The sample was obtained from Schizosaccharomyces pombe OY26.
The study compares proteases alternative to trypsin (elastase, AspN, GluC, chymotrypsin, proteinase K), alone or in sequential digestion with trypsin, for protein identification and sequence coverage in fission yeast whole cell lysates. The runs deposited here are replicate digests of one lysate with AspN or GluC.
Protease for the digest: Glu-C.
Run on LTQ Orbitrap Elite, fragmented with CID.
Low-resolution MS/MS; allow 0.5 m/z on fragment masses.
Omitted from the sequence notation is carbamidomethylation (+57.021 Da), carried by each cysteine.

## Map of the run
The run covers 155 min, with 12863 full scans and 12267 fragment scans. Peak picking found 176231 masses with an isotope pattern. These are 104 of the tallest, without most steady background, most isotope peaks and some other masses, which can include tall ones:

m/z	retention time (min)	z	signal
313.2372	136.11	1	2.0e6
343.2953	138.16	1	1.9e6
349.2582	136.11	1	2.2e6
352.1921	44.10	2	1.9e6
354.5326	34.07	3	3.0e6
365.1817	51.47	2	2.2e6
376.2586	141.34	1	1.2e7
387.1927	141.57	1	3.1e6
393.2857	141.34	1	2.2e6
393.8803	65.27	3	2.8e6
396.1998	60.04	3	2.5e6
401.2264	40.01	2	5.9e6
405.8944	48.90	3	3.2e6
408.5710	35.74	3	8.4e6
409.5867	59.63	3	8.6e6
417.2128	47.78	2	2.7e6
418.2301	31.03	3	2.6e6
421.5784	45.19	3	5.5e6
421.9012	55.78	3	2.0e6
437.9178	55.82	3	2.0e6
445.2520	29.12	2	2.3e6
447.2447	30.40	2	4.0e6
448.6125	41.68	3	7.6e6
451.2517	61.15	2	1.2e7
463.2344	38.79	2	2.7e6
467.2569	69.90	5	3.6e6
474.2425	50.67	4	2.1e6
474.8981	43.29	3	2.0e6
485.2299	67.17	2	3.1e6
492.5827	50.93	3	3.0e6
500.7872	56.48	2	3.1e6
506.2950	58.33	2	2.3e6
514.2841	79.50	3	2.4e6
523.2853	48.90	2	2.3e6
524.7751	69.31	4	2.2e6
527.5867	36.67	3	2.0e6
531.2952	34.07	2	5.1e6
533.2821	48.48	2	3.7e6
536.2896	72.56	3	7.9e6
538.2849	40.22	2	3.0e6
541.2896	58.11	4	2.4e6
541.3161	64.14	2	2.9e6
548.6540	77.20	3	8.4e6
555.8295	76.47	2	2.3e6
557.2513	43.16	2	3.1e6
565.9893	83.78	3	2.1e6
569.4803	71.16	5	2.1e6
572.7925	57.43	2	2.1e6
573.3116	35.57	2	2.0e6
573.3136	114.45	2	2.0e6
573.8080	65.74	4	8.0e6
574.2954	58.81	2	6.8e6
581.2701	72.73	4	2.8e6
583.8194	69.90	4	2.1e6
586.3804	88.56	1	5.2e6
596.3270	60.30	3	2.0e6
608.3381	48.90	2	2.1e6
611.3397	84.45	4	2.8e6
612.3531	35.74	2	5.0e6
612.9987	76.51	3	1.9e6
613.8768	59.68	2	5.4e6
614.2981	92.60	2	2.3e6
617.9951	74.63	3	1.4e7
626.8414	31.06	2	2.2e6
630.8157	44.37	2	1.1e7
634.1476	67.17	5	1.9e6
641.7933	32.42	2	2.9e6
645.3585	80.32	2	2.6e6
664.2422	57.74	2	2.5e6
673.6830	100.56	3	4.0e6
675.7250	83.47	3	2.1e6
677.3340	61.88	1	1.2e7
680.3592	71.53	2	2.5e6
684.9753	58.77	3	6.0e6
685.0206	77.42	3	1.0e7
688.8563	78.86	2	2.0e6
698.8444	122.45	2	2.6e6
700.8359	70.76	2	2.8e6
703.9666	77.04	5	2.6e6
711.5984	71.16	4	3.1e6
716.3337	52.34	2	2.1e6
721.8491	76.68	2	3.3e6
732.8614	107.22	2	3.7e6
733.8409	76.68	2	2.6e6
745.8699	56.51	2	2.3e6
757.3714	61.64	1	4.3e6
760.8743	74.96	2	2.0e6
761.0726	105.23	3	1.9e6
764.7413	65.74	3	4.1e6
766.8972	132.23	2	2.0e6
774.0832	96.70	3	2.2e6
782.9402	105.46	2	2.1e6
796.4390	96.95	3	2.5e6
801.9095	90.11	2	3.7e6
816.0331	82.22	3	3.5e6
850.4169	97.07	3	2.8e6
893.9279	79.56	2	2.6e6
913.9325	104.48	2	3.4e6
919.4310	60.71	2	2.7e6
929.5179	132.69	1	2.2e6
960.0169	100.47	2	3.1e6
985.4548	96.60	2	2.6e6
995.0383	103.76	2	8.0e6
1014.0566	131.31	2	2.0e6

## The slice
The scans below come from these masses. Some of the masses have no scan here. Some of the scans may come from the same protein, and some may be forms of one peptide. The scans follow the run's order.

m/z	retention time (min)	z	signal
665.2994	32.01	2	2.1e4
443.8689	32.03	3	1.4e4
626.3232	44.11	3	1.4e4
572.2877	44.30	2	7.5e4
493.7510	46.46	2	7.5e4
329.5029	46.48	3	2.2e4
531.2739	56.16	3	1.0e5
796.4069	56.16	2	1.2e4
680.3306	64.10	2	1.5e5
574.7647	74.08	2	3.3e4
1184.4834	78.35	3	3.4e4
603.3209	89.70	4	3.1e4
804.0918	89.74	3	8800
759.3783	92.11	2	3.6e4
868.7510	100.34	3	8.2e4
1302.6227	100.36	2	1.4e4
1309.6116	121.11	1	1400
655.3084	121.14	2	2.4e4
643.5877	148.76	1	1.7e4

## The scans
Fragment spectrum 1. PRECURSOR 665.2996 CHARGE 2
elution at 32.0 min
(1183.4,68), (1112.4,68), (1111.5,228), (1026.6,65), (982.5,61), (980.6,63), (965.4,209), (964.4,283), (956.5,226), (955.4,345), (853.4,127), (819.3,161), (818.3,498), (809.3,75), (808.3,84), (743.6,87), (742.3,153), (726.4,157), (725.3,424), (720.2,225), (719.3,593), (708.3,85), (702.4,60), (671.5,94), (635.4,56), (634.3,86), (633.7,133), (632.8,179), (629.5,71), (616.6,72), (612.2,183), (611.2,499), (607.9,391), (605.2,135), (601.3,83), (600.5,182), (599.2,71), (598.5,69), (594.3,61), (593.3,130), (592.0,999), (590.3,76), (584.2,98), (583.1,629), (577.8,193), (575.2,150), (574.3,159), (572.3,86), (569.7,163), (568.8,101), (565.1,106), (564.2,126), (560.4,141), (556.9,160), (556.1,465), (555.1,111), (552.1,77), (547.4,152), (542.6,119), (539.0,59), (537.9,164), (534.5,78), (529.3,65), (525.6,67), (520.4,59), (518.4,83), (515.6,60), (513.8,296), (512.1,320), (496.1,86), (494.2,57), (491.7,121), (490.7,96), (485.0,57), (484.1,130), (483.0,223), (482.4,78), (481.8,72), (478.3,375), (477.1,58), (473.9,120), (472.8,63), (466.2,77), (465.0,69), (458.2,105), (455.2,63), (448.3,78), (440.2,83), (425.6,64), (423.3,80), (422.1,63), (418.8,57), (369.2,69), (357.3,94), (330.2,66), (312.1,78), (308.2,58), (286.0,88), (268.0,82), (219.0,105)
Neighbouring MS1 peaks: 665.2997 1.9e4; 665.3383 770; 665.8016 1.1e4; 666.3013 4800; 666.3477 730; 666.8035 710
Annotation:
y2+ 219.0
y4+ 477.1
y5+ 605.2
y6+ 719.3
y7+ 818.3
y8+ 955.4
y8++ 478.3
y9+ 1026.6
y9++ 513.8
y11++ 607.9
b5+ 512.1
b6+ 611.2
b7+ 725.3
b8+ 853.4
b9+ 982.5
b10+ 1111.5
b10++ 556.1
b11++ 592.0
y3-H2O+ 330.2
b3-H2O+ 286.0
b5-H2O+ 494.2
b6-H2O+ 593.3
b7-NH3+ 708.3
b9-H2O+ 964.4
b6-H2O+ 13C 594.3
b6+ 13C 612.2
y6+ 13C 720.2
b7+ 13C 726.4
y7+ 13C 819.3
y8+ 13C 956.5
b10+ 13C 1112.4
Assignment: DSTAHVNKEEAE (very strong, 99%)

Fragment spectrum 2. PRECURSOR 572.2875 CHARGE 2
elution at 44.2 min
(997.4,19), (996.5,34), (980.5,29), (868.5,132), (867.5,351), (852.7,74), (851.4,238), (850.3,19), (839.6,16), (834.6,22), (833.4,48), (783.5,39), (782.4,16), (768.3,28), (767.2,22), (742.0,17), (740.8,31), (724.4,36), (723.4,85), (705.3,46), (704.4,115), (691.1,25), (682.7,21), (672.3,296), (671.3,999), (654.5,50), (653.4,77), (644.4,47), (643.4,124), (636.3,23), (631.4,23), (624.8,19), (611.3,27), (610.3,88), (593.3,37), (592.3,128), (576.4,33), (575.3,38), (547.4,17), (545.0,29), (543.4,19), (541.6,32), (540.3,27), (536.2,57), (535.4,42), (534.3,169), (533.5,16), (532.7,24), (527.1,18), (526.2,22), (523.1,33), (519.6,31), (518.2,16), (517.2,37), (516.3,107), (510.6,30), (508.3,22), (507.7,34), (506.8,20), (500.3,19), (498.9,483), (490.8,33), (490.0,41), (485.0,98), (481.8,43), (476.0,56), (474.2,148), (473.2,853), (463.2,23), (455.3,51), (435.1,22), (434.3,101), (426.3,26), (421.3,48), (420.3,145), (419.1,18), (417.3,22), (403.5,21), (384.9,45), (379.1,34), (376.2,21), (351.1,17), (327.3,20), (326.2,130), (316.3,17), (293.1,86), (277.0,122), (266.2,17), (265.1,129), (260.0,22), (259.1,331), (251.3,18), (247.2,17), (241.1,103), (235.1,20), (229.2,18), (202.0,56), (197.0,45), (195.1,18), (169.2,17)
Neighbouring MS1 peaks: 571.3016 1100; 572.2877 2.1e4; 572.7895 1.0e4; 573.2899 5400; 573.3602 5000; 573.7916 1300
Annotation:
y2+ 277.0
y3+ 376.2
y4+ 473.2
y5+ 610.3
y6+ 723.4
y7+ 851.4
y8+ 980.5
b2+ 293.1
b4+ 534.3
b5+ 671.3
b6+ 768.3
b7+ 867.5
b7++ 434.3
b8+ 996.5
b8++ 498.9
y2-H2O+ 259.1
y5-H2O+ 592.3
y7-H2O+ 833.4
b4-H2O+ 516.3
b5-H2O+ 653.4
a2+ 265.1
a5+ 643.4
y4+ 13C 474.2
b4+ 13C 535.4
y5-H2O+ 13C 593.3
y5+ 13C 611.3
b5+ 13C 672.3
y6+ 13C 724.4
y7-H2O+ 13C 834.6
b7+ 13C 868.5
b8+ 13C 997.4
Assignment: YEKLHPVEE (very strong, 99%)

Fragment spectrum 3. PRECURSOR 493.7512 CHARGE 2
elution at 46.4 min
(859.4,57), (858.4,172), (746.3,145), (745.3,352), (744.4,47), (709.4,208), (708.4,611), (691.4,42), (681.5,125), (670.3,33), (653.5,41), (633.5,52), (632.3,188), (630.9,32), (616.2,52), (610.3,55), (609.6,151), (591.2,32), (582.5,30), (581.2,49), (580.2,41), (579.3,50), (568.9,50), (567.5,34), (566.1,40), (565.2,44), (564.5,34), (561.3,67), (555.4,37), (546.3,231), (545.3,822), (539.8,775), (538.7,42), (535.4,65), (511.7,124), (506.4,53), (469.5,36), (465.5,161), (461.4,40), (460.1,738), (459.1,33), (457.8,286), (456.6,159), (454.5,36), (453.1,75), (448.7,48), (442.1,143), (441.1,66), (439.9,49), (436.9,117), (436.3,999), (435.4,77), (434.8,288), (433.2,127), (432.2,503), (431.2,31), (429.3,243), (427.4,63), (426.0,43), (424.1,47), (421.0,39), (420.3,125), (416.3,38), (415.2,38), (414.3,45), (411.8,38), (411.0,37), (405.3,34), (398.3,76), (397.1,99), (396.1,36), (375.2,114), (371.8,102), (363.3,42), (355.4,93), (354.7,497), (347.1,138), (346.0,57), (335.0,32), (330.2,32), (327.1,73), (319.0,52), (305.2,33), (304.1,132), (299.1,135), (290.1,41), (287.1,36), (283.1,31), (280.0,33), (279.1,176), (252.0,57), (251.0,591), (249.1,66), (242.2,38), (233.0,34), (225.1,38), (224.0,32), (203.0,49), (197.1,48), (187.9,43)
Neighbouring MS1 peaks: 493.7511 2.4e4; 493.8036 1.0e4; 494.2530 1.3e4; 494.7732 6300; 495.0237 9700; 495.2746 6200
Annotation:
y2+ 304.1
y3+ 432.2
y4+ 545.3
y5+ 708.4
y5++ 354.7
y6++ 436.3
b2+ 279.1
b3+ 442.1
b6++ 420.3
y2-NH3+ 287.1
b3-H2O+ 424.1
a2+ 251.0
y3+ 13C 433.2
y4+ 13C 546.3
y5+ 13C 709.4
Assignment: DYYLKRE (very strong, 99%)

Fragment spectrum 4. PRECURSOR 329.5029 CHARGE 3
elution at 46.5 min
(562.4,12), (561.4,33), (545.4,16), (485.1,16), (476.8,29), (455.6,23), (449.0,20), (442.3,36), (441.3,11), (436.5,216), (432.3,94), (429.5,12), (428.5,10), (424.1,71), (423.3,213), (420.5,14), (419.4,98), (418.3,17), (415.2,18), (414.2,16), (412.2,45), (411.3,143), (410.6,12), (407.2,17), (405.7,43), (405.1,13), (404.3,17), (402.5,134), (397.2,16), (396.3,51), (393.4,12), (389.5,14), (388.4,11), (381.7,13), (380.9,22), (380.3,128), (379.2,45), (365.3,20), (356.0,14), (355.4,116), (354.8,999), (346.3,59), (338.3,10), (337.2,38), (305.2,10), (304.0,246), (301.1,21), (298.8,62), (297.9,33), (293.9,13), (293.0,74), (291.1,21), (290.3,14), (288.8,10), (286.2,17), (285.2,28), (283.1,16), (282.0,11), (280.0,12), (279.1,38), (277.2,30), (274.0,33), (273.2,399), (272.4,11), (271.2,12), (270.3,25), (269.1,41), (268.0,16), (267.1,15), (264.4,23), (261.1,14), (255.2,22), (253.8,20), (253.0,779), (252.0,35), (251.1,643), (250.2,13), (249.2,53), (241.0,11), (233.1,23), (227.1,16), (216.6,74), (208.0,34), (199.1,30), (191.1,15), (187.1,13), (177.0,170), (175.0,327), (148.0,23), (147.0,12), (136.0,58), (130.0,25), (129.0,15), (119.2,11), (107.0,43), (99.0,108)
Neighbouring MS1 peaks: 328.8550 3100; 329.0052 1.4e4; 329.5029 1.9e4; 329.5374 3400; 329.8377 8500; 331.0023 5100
Same neutral mass as scan 3, in a different charge state and at about the same time. Recurring here: scan 3's b2+, y2+, y3+, y5++ and y6++.
Annotation:
y1+ 148.0
y2+ 304.0
y3+ 432.3
y4++ 273.2
y5++ 354.8
y6++ 436.5
b2+ 279.1
b6-H2O++ 411.3
a2+ 251.1
imm. Y 136.0
Assignment: DYYLKRE (very strong, 99%)

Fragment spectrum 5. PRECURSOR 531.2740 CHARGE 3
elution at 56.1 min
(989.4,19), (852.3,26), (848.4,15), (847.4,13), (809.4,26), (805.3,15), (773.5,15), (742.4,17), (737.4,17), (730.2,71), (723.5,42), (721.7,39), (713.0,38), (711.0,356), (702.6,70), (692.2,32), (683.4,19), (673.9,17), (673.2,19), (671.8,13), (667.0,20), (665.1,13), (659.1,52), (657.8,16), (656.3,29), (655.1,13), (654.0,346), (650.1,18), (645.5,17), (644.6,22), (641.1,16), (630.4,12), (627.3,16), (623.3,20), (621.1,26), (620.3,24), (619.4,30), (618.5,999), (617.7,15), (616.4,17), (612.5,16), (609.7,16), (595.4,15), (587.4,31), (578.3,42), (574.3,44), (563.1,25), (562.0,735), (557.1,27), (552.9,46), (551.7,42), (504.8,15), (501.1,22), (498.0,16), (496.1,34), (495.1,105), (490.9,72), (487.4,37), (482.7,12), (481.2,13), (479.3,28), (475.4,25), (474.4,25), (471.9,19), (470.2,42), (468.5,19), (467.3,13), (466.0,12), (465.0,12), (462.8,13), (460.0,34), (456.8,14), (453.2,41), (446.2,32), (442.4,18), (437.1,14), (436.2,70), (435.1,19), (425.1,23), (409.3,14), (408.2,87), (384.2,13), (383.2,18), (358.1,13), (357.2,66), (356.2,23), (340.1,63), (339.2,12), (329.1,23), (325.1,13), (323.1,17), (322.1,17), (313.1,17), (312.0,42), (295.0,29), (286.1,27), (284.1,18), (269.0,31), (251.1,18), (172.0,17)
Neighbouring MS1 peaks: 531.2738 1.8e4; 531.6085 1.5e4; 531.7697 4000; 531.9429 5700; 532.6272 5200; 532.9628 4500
Annotation:
y4+ 446.2
y5+ 574.3
y7+ 852.3
y8++ 490.9
y10++ 562.0
y11++ 618.5
y12++ 654.0
y13++ 711.0
b3+ 286.1
b4+ 357.2
b5+ 470.2
b5-NH3+ 453.2
b4+ 13C 358.1
Assignment: GNNAIAAKDYQKALD (very strong, 99%)

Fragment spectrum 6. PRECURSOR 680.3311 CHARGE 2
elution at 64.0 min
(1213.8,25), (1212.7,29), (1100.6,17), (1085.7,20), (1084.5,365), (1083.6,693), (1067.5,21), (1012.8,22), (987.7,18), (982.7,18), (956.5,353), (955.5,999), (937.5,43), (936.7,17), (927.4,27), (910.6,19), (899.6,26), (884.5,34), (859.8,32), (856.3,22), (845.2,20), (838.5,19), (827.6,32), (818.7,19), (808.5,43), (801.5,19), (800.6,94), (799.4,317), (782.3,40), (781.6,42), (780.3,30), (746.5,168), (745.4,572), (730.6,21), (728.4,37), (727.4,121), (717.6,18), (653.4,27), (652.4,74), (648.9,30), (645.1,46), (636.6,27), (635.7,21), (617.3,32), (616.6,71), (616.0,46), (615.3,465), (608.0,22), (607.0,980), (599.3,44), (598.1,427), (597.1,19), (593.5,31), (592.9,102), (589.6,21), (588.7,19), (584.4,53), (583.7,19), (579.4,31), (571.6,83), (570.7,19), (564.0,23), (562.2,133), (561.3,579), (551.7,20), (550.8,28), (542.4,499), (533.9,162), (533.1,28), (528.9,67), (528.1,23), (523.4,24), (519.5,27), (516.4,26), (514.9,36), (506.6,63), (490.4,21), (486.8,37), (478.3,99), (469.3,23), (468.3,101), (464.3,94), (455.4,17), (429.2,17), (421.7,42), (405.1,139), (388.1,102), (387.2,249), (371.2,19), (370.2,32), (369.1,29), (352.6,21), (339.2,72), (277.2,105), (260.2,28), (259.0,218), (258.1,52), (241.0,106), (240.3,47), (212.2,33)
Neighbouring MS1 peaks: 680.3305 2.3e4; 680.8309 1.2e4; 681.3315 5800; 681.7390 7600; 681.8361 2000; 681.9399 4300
Annotation:
y2+ 277.2
y5+ 615.3
y7+ 799.4
y8+ 955.5
y9+ 1084.5
b5+ 561.3
b7+ 745.4
b10+ 1083.6
b10++ 542.4
b11+ 1212.7
b11++ 607.0
y9-NH3+ 1067.5
b3-H2O+ 258.1
b7-H2O+ 727.4
y2-H2O+ or b3-NH3+ 259.0
b4-H2O+ or y3-H2O+ 387.2
y3+ or b4+ 405.1
y8++ or b9++ 478.3
b5+ 13C 562.2
b7+ 13C 746.5
y8+ 13C 956.5
y9+ 13C 1085.7
b11+ 13C 1213.8
Assignment: AGFERPSPIQEE (very strong, 99%)

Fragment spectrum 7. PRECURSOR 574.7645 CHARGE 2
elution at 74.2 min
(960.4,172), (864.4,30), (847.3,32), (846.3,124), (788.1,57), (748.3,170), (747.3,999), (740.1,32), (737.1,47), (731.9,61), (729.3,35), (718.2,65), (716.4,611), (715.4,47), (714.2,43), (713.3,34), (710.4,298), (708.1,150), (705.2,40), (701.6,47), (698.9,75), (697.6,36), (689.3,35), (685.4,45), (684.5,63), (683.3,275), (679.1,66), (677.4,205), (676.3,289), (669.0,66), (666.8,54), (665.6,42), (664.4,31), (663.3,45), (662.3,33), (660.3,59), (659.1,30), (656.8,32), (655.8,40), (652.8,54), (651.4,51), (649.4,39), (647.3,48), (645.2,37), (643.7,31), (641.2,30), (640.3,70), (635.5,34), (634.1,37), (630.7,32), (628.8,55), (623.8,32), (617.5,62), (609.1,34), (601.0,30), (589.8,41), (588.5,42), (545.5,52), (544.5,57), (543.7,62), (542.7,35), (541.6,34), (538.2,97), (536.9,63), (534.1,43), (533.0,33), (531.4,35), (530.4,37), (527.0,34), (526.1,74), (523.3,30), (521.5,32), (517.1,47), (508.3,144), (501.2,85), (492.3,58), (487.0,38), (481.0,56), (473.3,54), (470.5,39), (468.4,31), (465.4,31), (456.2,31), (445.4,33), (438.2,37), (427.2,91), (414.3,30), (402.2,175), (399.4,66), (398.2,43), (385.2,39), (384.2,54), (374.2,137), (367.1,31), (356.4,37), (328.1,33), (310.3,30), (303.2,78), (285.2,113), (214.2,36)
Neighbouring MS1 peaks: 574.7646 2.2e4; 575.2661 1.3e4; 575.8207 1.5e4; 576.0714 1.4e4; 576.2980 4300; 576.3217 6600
Annotation:
y3+ 398.2
y5+ 676.3
y6+ 747.3
y7+ 846.3
y8+ 960.4
b3+ 303.2
b4+ 402.2
b5+ 473.3
b8+ 864.4
b9++ 501.2
y6-H2O+ 729.3
b4-H2O+ 384.2
b5-NH3+ 456.2
y2+ or b3-H2O+ 285.2
a4+ or y6++ 374.2
y6+ 13C 748.3
Assignment: STNVADYLHE (very strong, 99%)

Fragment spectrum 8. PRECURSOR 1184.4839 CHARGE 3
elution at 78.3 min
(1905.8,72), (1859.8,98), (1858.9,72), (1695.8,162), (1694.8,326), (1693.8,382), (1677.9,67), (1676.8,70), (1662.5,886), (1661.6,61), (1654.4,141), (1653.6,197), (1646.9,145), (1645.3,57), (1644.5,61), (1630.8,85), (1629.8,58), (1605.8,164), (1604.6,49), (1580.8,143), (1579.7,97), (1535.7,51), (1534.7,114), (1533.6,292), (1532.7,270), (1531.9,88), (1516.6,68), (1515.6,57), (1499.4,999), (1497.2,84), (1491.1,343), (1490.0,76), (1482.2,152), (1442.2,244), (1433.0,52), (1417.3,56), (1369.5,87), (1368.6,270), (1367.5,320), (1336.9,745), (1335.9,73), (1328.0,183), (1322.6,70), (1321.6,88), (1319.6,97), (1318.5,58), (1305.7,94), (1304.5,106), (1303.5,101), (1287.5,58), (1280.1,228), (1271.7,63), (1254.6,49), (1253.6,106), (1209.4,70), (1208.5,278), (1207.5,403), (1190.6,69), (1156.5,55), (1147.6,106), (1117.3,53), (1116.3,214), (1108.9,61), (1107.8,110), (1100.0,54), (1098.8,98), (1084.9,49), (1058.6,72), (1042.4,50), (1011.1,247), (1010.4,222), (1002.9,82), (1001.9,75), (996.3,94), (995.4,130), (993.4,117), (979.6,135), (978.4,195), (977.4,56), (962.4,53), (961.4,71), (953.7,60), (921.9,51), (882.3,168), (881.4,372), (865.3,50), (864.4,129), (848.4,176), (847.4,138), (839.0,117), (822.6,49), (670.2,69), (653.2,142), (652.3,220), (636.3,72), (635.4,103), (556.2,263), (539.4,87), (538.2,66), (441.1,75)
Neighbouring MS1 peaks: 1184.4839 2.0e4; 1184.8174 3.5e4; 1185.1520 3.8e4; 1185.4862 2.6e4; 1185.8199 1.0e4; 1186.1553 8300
Annotation: no ion series assigned
Assignment: no peptide assigned

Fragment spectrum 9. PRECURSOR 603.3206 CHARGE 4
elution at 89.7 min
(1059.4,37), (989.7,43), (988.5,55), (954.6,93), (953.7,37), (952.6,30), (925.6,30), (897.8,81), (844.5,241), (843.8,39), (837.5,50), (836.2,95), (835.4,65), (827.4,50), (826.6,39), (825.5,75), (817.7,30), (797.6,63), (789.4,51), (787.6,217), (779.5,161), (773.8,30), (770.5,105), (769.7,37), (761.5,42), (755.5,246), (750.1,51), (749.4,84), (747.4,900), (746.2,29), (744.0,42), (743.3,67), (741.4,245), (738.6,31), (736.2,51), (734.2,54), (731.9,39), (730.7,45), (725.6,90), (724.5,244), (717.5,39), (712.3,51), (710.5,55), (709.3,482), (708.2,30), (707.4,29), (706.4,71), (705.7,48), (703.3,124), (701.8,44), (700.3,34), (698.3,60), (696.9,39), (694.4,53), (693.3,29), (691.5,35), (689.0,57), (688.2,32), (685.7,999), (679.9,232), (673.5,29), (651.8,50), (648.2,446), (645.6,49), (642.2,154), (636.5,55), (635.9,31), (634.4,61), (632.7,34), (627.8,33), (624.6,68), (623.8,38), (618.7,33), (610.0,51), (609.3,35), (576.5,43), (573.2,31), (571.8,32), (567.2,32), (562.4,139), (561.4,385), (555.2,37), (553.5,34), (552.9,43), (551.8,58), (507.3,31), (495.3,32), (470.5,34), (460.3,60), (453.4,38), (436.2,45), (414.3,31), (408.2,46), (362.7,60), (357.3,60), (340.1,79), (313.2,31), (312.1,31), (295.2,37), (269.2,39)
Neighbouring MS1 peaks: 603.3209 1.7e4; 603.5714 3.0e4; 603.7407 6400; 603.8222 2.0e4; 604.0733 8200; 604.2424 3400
Annotation:
y4+ 460.3
y5+ 561.4
y6+ 724.5
y8+ 952.6
y14++ 836.2
y18+++ 685.7
y19+++ 709.3
y20+++ 747.4
b15++ 787.6
b21+++ 755.5
y20-H2O+++ or y20-NH3+++ 741.4
y5+ 13C 562.4
y6+ 13C 725.6
Assignment: GNNAIAAKDYQKALDLYTKAIE (very strong, 99%)

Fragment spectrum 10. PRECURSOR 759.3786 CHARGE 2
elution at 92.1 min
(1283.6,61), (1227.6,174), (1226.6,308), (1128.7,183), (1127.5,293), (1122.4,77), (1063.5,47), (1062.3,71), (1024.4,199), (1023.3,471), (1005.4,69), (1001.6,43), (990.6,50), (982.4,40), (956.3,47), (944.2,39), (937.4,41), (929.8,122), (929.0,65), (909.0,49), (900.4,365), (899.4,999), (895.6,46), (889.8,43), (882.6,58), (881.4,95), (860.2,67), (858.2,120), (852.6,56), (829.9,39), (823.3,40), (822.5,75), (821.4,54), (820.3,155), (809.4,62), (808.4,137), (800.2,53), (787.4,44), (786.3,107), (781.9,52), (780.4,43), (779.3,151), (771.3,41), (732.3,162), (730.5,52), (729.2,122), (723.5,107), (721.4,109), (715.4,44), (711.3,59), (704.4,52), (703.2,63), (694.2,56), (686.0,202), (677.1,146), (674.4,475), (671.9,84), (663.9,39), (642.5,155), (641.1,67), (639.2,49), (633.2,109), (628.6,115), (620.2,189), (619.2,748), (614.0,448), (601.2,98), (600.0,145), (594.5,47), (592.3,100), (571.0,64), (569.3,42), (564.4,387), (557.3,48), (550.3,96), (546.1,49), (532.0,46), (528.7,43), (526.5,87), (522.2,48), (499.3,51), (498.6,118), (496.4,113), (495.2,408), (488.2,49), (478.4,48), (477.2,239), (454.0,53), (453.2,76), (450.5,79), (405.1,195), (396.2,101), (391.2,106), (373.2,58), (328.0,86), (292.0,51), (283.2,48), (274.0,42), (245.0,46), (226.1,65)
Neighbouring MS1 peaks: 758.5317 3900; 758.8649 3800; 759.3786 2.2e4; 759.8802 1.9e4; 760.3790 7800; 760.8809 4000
Annotation:
y3+ 292.0
y4+ 391.2
y5+ 522.2
y6+ 619.2
y7+ 779.3
y9+ 1023.3
y10+ 1122.4
y12++ 674.4
b4+ 396.2
b5+ 495.2
b6+ 592.3
b8+ 899.4
b10+ 1127.5
b11+ 1226.6
b11++ 614.0
b12+ 1283.6
b12++ 642.5
b13++ 686.0
y3-H2O+ 274.0
y4-H2O+ 373.2
y9-H2O+ 1005.4
b5-H2O+ 477.2
b7-H2O+ 721.4
b8-H2O+ 881.4
a6+ or b10++ 564.4
b5+ 13C 496.4
y6+ 13C 620.2
y7+ 13C 780.4
b8+ 13C 900.4
y9+ 13C 1024.4
b10+ 13C 1128.7
b11+ 13C 1227.6
Assignment: LGPKVPFCPMVGSE (very strong, 99%)

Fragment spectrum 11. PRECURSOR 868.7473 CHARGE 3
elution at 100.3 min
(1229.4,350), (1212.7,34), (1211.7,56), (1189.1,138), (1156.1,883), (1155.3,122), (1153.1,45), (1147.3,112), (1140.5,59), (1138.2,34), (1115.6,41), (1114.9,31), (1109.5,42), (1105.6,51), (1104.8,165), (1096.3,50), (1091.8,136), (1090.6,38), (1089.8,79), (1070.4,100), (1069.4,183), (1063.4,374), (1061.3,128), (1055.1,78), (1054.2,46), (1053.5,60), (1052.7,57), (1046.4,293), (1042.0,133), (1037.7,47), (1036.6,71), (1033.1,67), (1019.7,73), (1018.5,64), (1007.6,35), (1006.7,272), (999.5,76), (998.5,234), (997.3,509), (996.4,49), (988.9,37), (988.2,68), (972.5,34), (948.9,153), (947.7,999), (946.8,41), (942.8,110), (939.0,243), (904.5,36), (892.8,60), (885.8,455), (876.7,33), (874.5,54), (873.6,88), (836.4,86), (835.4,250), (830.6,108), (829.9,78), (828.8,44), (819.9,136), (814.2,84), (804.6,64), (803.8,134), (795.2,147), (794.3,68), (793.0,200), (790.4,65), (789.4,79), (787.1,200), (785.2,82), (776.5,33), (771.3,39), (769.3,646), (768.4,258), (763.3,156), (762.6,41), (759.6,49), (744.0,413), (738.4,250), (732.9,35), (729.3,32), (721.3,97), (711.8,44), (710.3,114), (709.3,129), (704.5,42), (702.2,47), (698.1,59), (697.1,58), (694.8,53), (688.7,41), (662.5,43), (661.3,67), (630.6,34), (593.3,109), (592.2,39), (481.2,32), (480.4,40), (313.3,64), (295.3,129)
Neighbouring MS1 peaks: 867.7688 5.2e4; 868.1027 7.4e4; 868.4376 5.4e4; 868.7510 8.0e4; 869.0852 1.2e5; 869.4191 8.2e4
Annotation:
y2+ 295.3
y5+ 593.3
y6+ 721.3
y7+ 835.4
y9+ 1069.4
y10+ 1140.5
y14++ 785.2
y16++ 947.7
y17++ 997.3
y18++ 1046.4
b9+ 1036.6
b14++ 768.4
b15++ 803.8
b16++ 885.8
b17++ 942.8
b18++ 1006.7
b19++ 1063.4
b20++ 1091.8
b22++ 1229.4
y16-H2O++ 939.0
b9-H2O+ 1018.5
y7+ 13C 836.4
b9+ 13C 1037.7
y9+ 13C 1070.4
Assignment: IDPTSPVYYSNRAAAYNQLGQFE (very strong, 99%)

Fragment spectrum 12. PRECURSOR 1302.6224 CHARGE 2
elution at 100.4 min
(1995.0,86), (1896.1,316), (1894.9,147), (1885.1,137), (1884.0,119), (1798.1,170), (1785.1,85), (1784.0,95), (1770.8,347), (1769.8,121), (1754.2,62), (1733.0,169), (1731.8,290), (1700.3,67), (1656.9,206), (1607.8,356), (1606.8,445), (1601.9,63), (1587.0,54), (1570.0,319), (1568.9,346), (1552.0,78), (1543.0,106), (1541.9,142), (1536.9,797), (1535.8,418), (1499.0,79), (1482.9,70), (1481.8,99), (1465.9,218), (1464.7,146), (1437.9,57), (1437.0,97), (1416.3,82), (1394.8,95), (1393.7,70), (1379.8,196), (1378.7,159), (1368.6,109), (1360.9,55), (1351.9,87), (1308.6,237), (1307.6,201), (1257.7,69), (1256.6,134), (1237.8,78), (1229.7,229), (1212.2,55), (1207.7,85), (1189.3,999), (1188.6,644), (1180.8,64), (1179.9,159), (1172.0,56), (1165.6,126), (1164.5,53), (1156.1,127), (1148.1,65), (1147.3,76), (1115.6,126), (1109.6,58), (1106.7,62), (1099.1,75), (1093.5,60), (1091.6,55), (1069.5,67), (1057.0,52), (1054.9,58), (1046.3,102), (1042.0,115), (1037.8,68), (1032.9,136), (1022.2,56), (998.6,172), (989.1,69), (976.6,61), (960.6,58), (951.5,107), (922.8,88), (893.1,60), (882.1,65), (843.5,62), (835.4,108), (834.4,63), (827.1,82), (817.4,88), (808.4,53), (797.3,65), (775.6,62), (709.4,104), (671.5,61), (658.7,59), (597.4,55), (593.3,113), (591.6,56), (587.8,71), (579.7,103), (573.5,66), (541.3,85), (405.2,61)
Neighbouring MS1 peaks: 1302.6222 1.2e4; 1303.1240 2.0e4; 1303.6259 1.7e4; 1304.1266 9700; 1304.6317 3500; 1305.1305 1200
The same neutral mass as scan 11, in a different charge state and at about the same time. Shared peaks include scan 11's b20++, y7+, y9+ and y18++.
Annotation:
y7+ 835.4
y8+ 998.6
y9+ 1069.5
y13+ 1481.8
y14+ 1568.9
y15+ 1731.8
y16+ 1894.9
y18++ 1046.3
y21++ 1188.6
b12+ 1393.7
b13+ 1464.7
b14+ 1535.8
b15+ 1606.8
b16+ 1769.8
b17+ 1884.0
b20++ 1091.6
y3-H2O+ 405.2
y7-H2O+ 817.4
b18-NH3+ 1995.0
y5+ or b6-H2O+ 593.3
y13+ 13C 1482.9
y14+ 13C 1570.0
b15+ 13C 1607.8
b17+ 13C 1885.1
Assignment: IDPTSPVYYSNRAAAYNQLGQFE (very strong, 99%)

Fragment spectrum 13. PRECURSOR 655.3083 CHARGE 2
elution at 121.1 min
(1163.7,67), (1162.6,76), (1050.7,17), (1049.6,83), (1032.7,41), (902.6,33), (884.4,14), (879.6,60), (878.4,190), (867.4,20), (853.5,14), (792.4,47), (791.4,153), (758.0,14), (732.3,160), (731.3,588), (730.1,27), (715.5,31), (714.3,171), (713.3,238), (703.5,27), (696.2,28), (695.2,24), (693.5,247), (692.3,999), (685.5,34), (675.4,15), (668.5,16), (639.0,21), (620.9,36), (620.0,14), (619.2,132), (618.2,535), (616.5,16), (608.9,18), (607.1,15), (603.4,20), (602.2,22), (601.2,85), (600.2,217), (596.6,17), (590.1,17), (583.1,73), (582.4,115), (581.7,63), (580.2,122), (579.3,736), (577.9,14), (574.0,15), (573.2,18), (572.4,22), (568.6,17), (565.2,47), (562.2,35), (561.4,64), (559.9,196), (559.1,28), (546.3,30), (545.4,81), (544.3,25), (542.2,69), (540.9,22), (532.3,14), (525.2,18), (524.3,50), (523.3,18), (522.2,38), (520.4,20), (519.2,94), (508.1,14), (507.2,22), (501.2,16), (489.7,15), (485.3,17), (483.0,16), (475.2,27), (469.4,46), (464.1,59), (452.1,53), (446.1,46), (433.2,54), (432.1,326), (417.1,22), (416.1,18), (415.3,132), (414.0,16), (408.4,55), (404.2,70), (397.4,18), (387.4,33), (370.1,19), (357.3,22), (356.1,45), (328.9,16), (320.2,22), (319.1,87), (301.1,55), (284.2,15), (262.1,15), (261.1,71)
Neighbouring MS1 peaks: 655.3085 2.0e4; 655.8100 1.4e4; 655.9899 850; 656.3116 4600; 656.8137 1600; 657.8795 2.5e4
Annotation:
y2+ 261.1
y4+ 522.2
y5+ 579.3
y6+ 692.3
y7+ 791.4
y8+ 878.4
b3+ 301.1
b4+ 432.1
b5+ 519.2
b6+ 618.2
b7+ 731.3
b10+ 1049.6
b11+ 1162.6
b4-NH3+ 415.3
b6-H2O+ 600.2
b7-H2O+ 713.3
a4+ 404.2
b4-NH3+ 13C 416.1
b4+ 13C 433.2
b5+ 13C 520.4
y4+ 13C 523.3
y5+ 13C 580.2
b6+ 13C 619.2
y6+ 13C 693.5
b7+ 13C 732.3
y7+ 13C 792.4
y8+ 13C 879.6
b10+ 13C 1050.7
b11+ 13C 1163.7
Assignment: GQDMSVIGNFLE (very strong, 99%)

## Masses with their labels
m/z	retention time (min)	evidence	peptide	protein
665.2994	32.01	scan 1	DSTAHVNKEEAE	sgt2
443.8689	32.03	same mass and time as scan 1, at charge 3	DSTAHVNKEEAE	sgt2
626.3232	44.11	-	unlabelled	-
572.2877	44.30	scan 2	YEKLHPVEE	sgt2
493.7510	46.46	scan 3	DYYLKRE	ste13
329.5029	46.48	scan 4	DYYLKRE	ste13
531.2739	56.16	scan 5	GNNAIAAKDYQKALD	sgt2
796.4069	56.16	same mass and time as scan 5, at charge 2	GNNAIAAKDYQKALD	sgt2
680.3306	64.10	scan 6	AGFERPSPIQEE	ste13
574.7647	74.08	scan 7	STNVADYLHE	aah1
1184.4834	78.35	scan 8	unlabelled	-
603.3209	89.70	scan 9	GNNAIAAKDYQKALDLYTKAIE	sgt2
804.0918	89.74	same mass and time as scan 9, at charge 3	GNNAIAAKDYQKALDLYTKAIE	sgt2
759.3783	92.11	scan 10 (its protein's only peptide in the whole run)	LGPKVPFCPMVGSE	rvb1 (rests on one peptide)
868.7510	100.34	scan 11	IDPTSPVYYSNRAAAYNQLGQFE	sgt2
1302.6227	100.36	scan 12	IDPTSPVYYSNRAAAYNQLGQFE	sgt2
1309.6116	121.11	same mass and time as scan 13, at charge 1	GQDMSVIGNFLE	aah1
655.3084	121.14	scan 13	GQDMSVIGNFLE	aah1
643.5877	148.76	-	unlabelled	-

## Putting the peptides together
- Scans 1, 2, 5, 9, 11 and 12: 5 peptides of Small glutamine-rich tetratricopeptide repeat-containing protein 2 (sgt2, O13797). These scans cover residues 64-84 and 90-134 of its 317 residues.
- Scans 3, 4 and 6: 2 peptides of Putative ATP-dependent RNA helicase ste13 (ste13, Q09181). These scans cover residues 48-54 and 62-73 of its 485 residues.
- Scans 7 and 13: 2 peptides of Alpha-amylase 1 (aah1, O74922). These scans cover residues 203-212 and 308-319 of its 625 residues.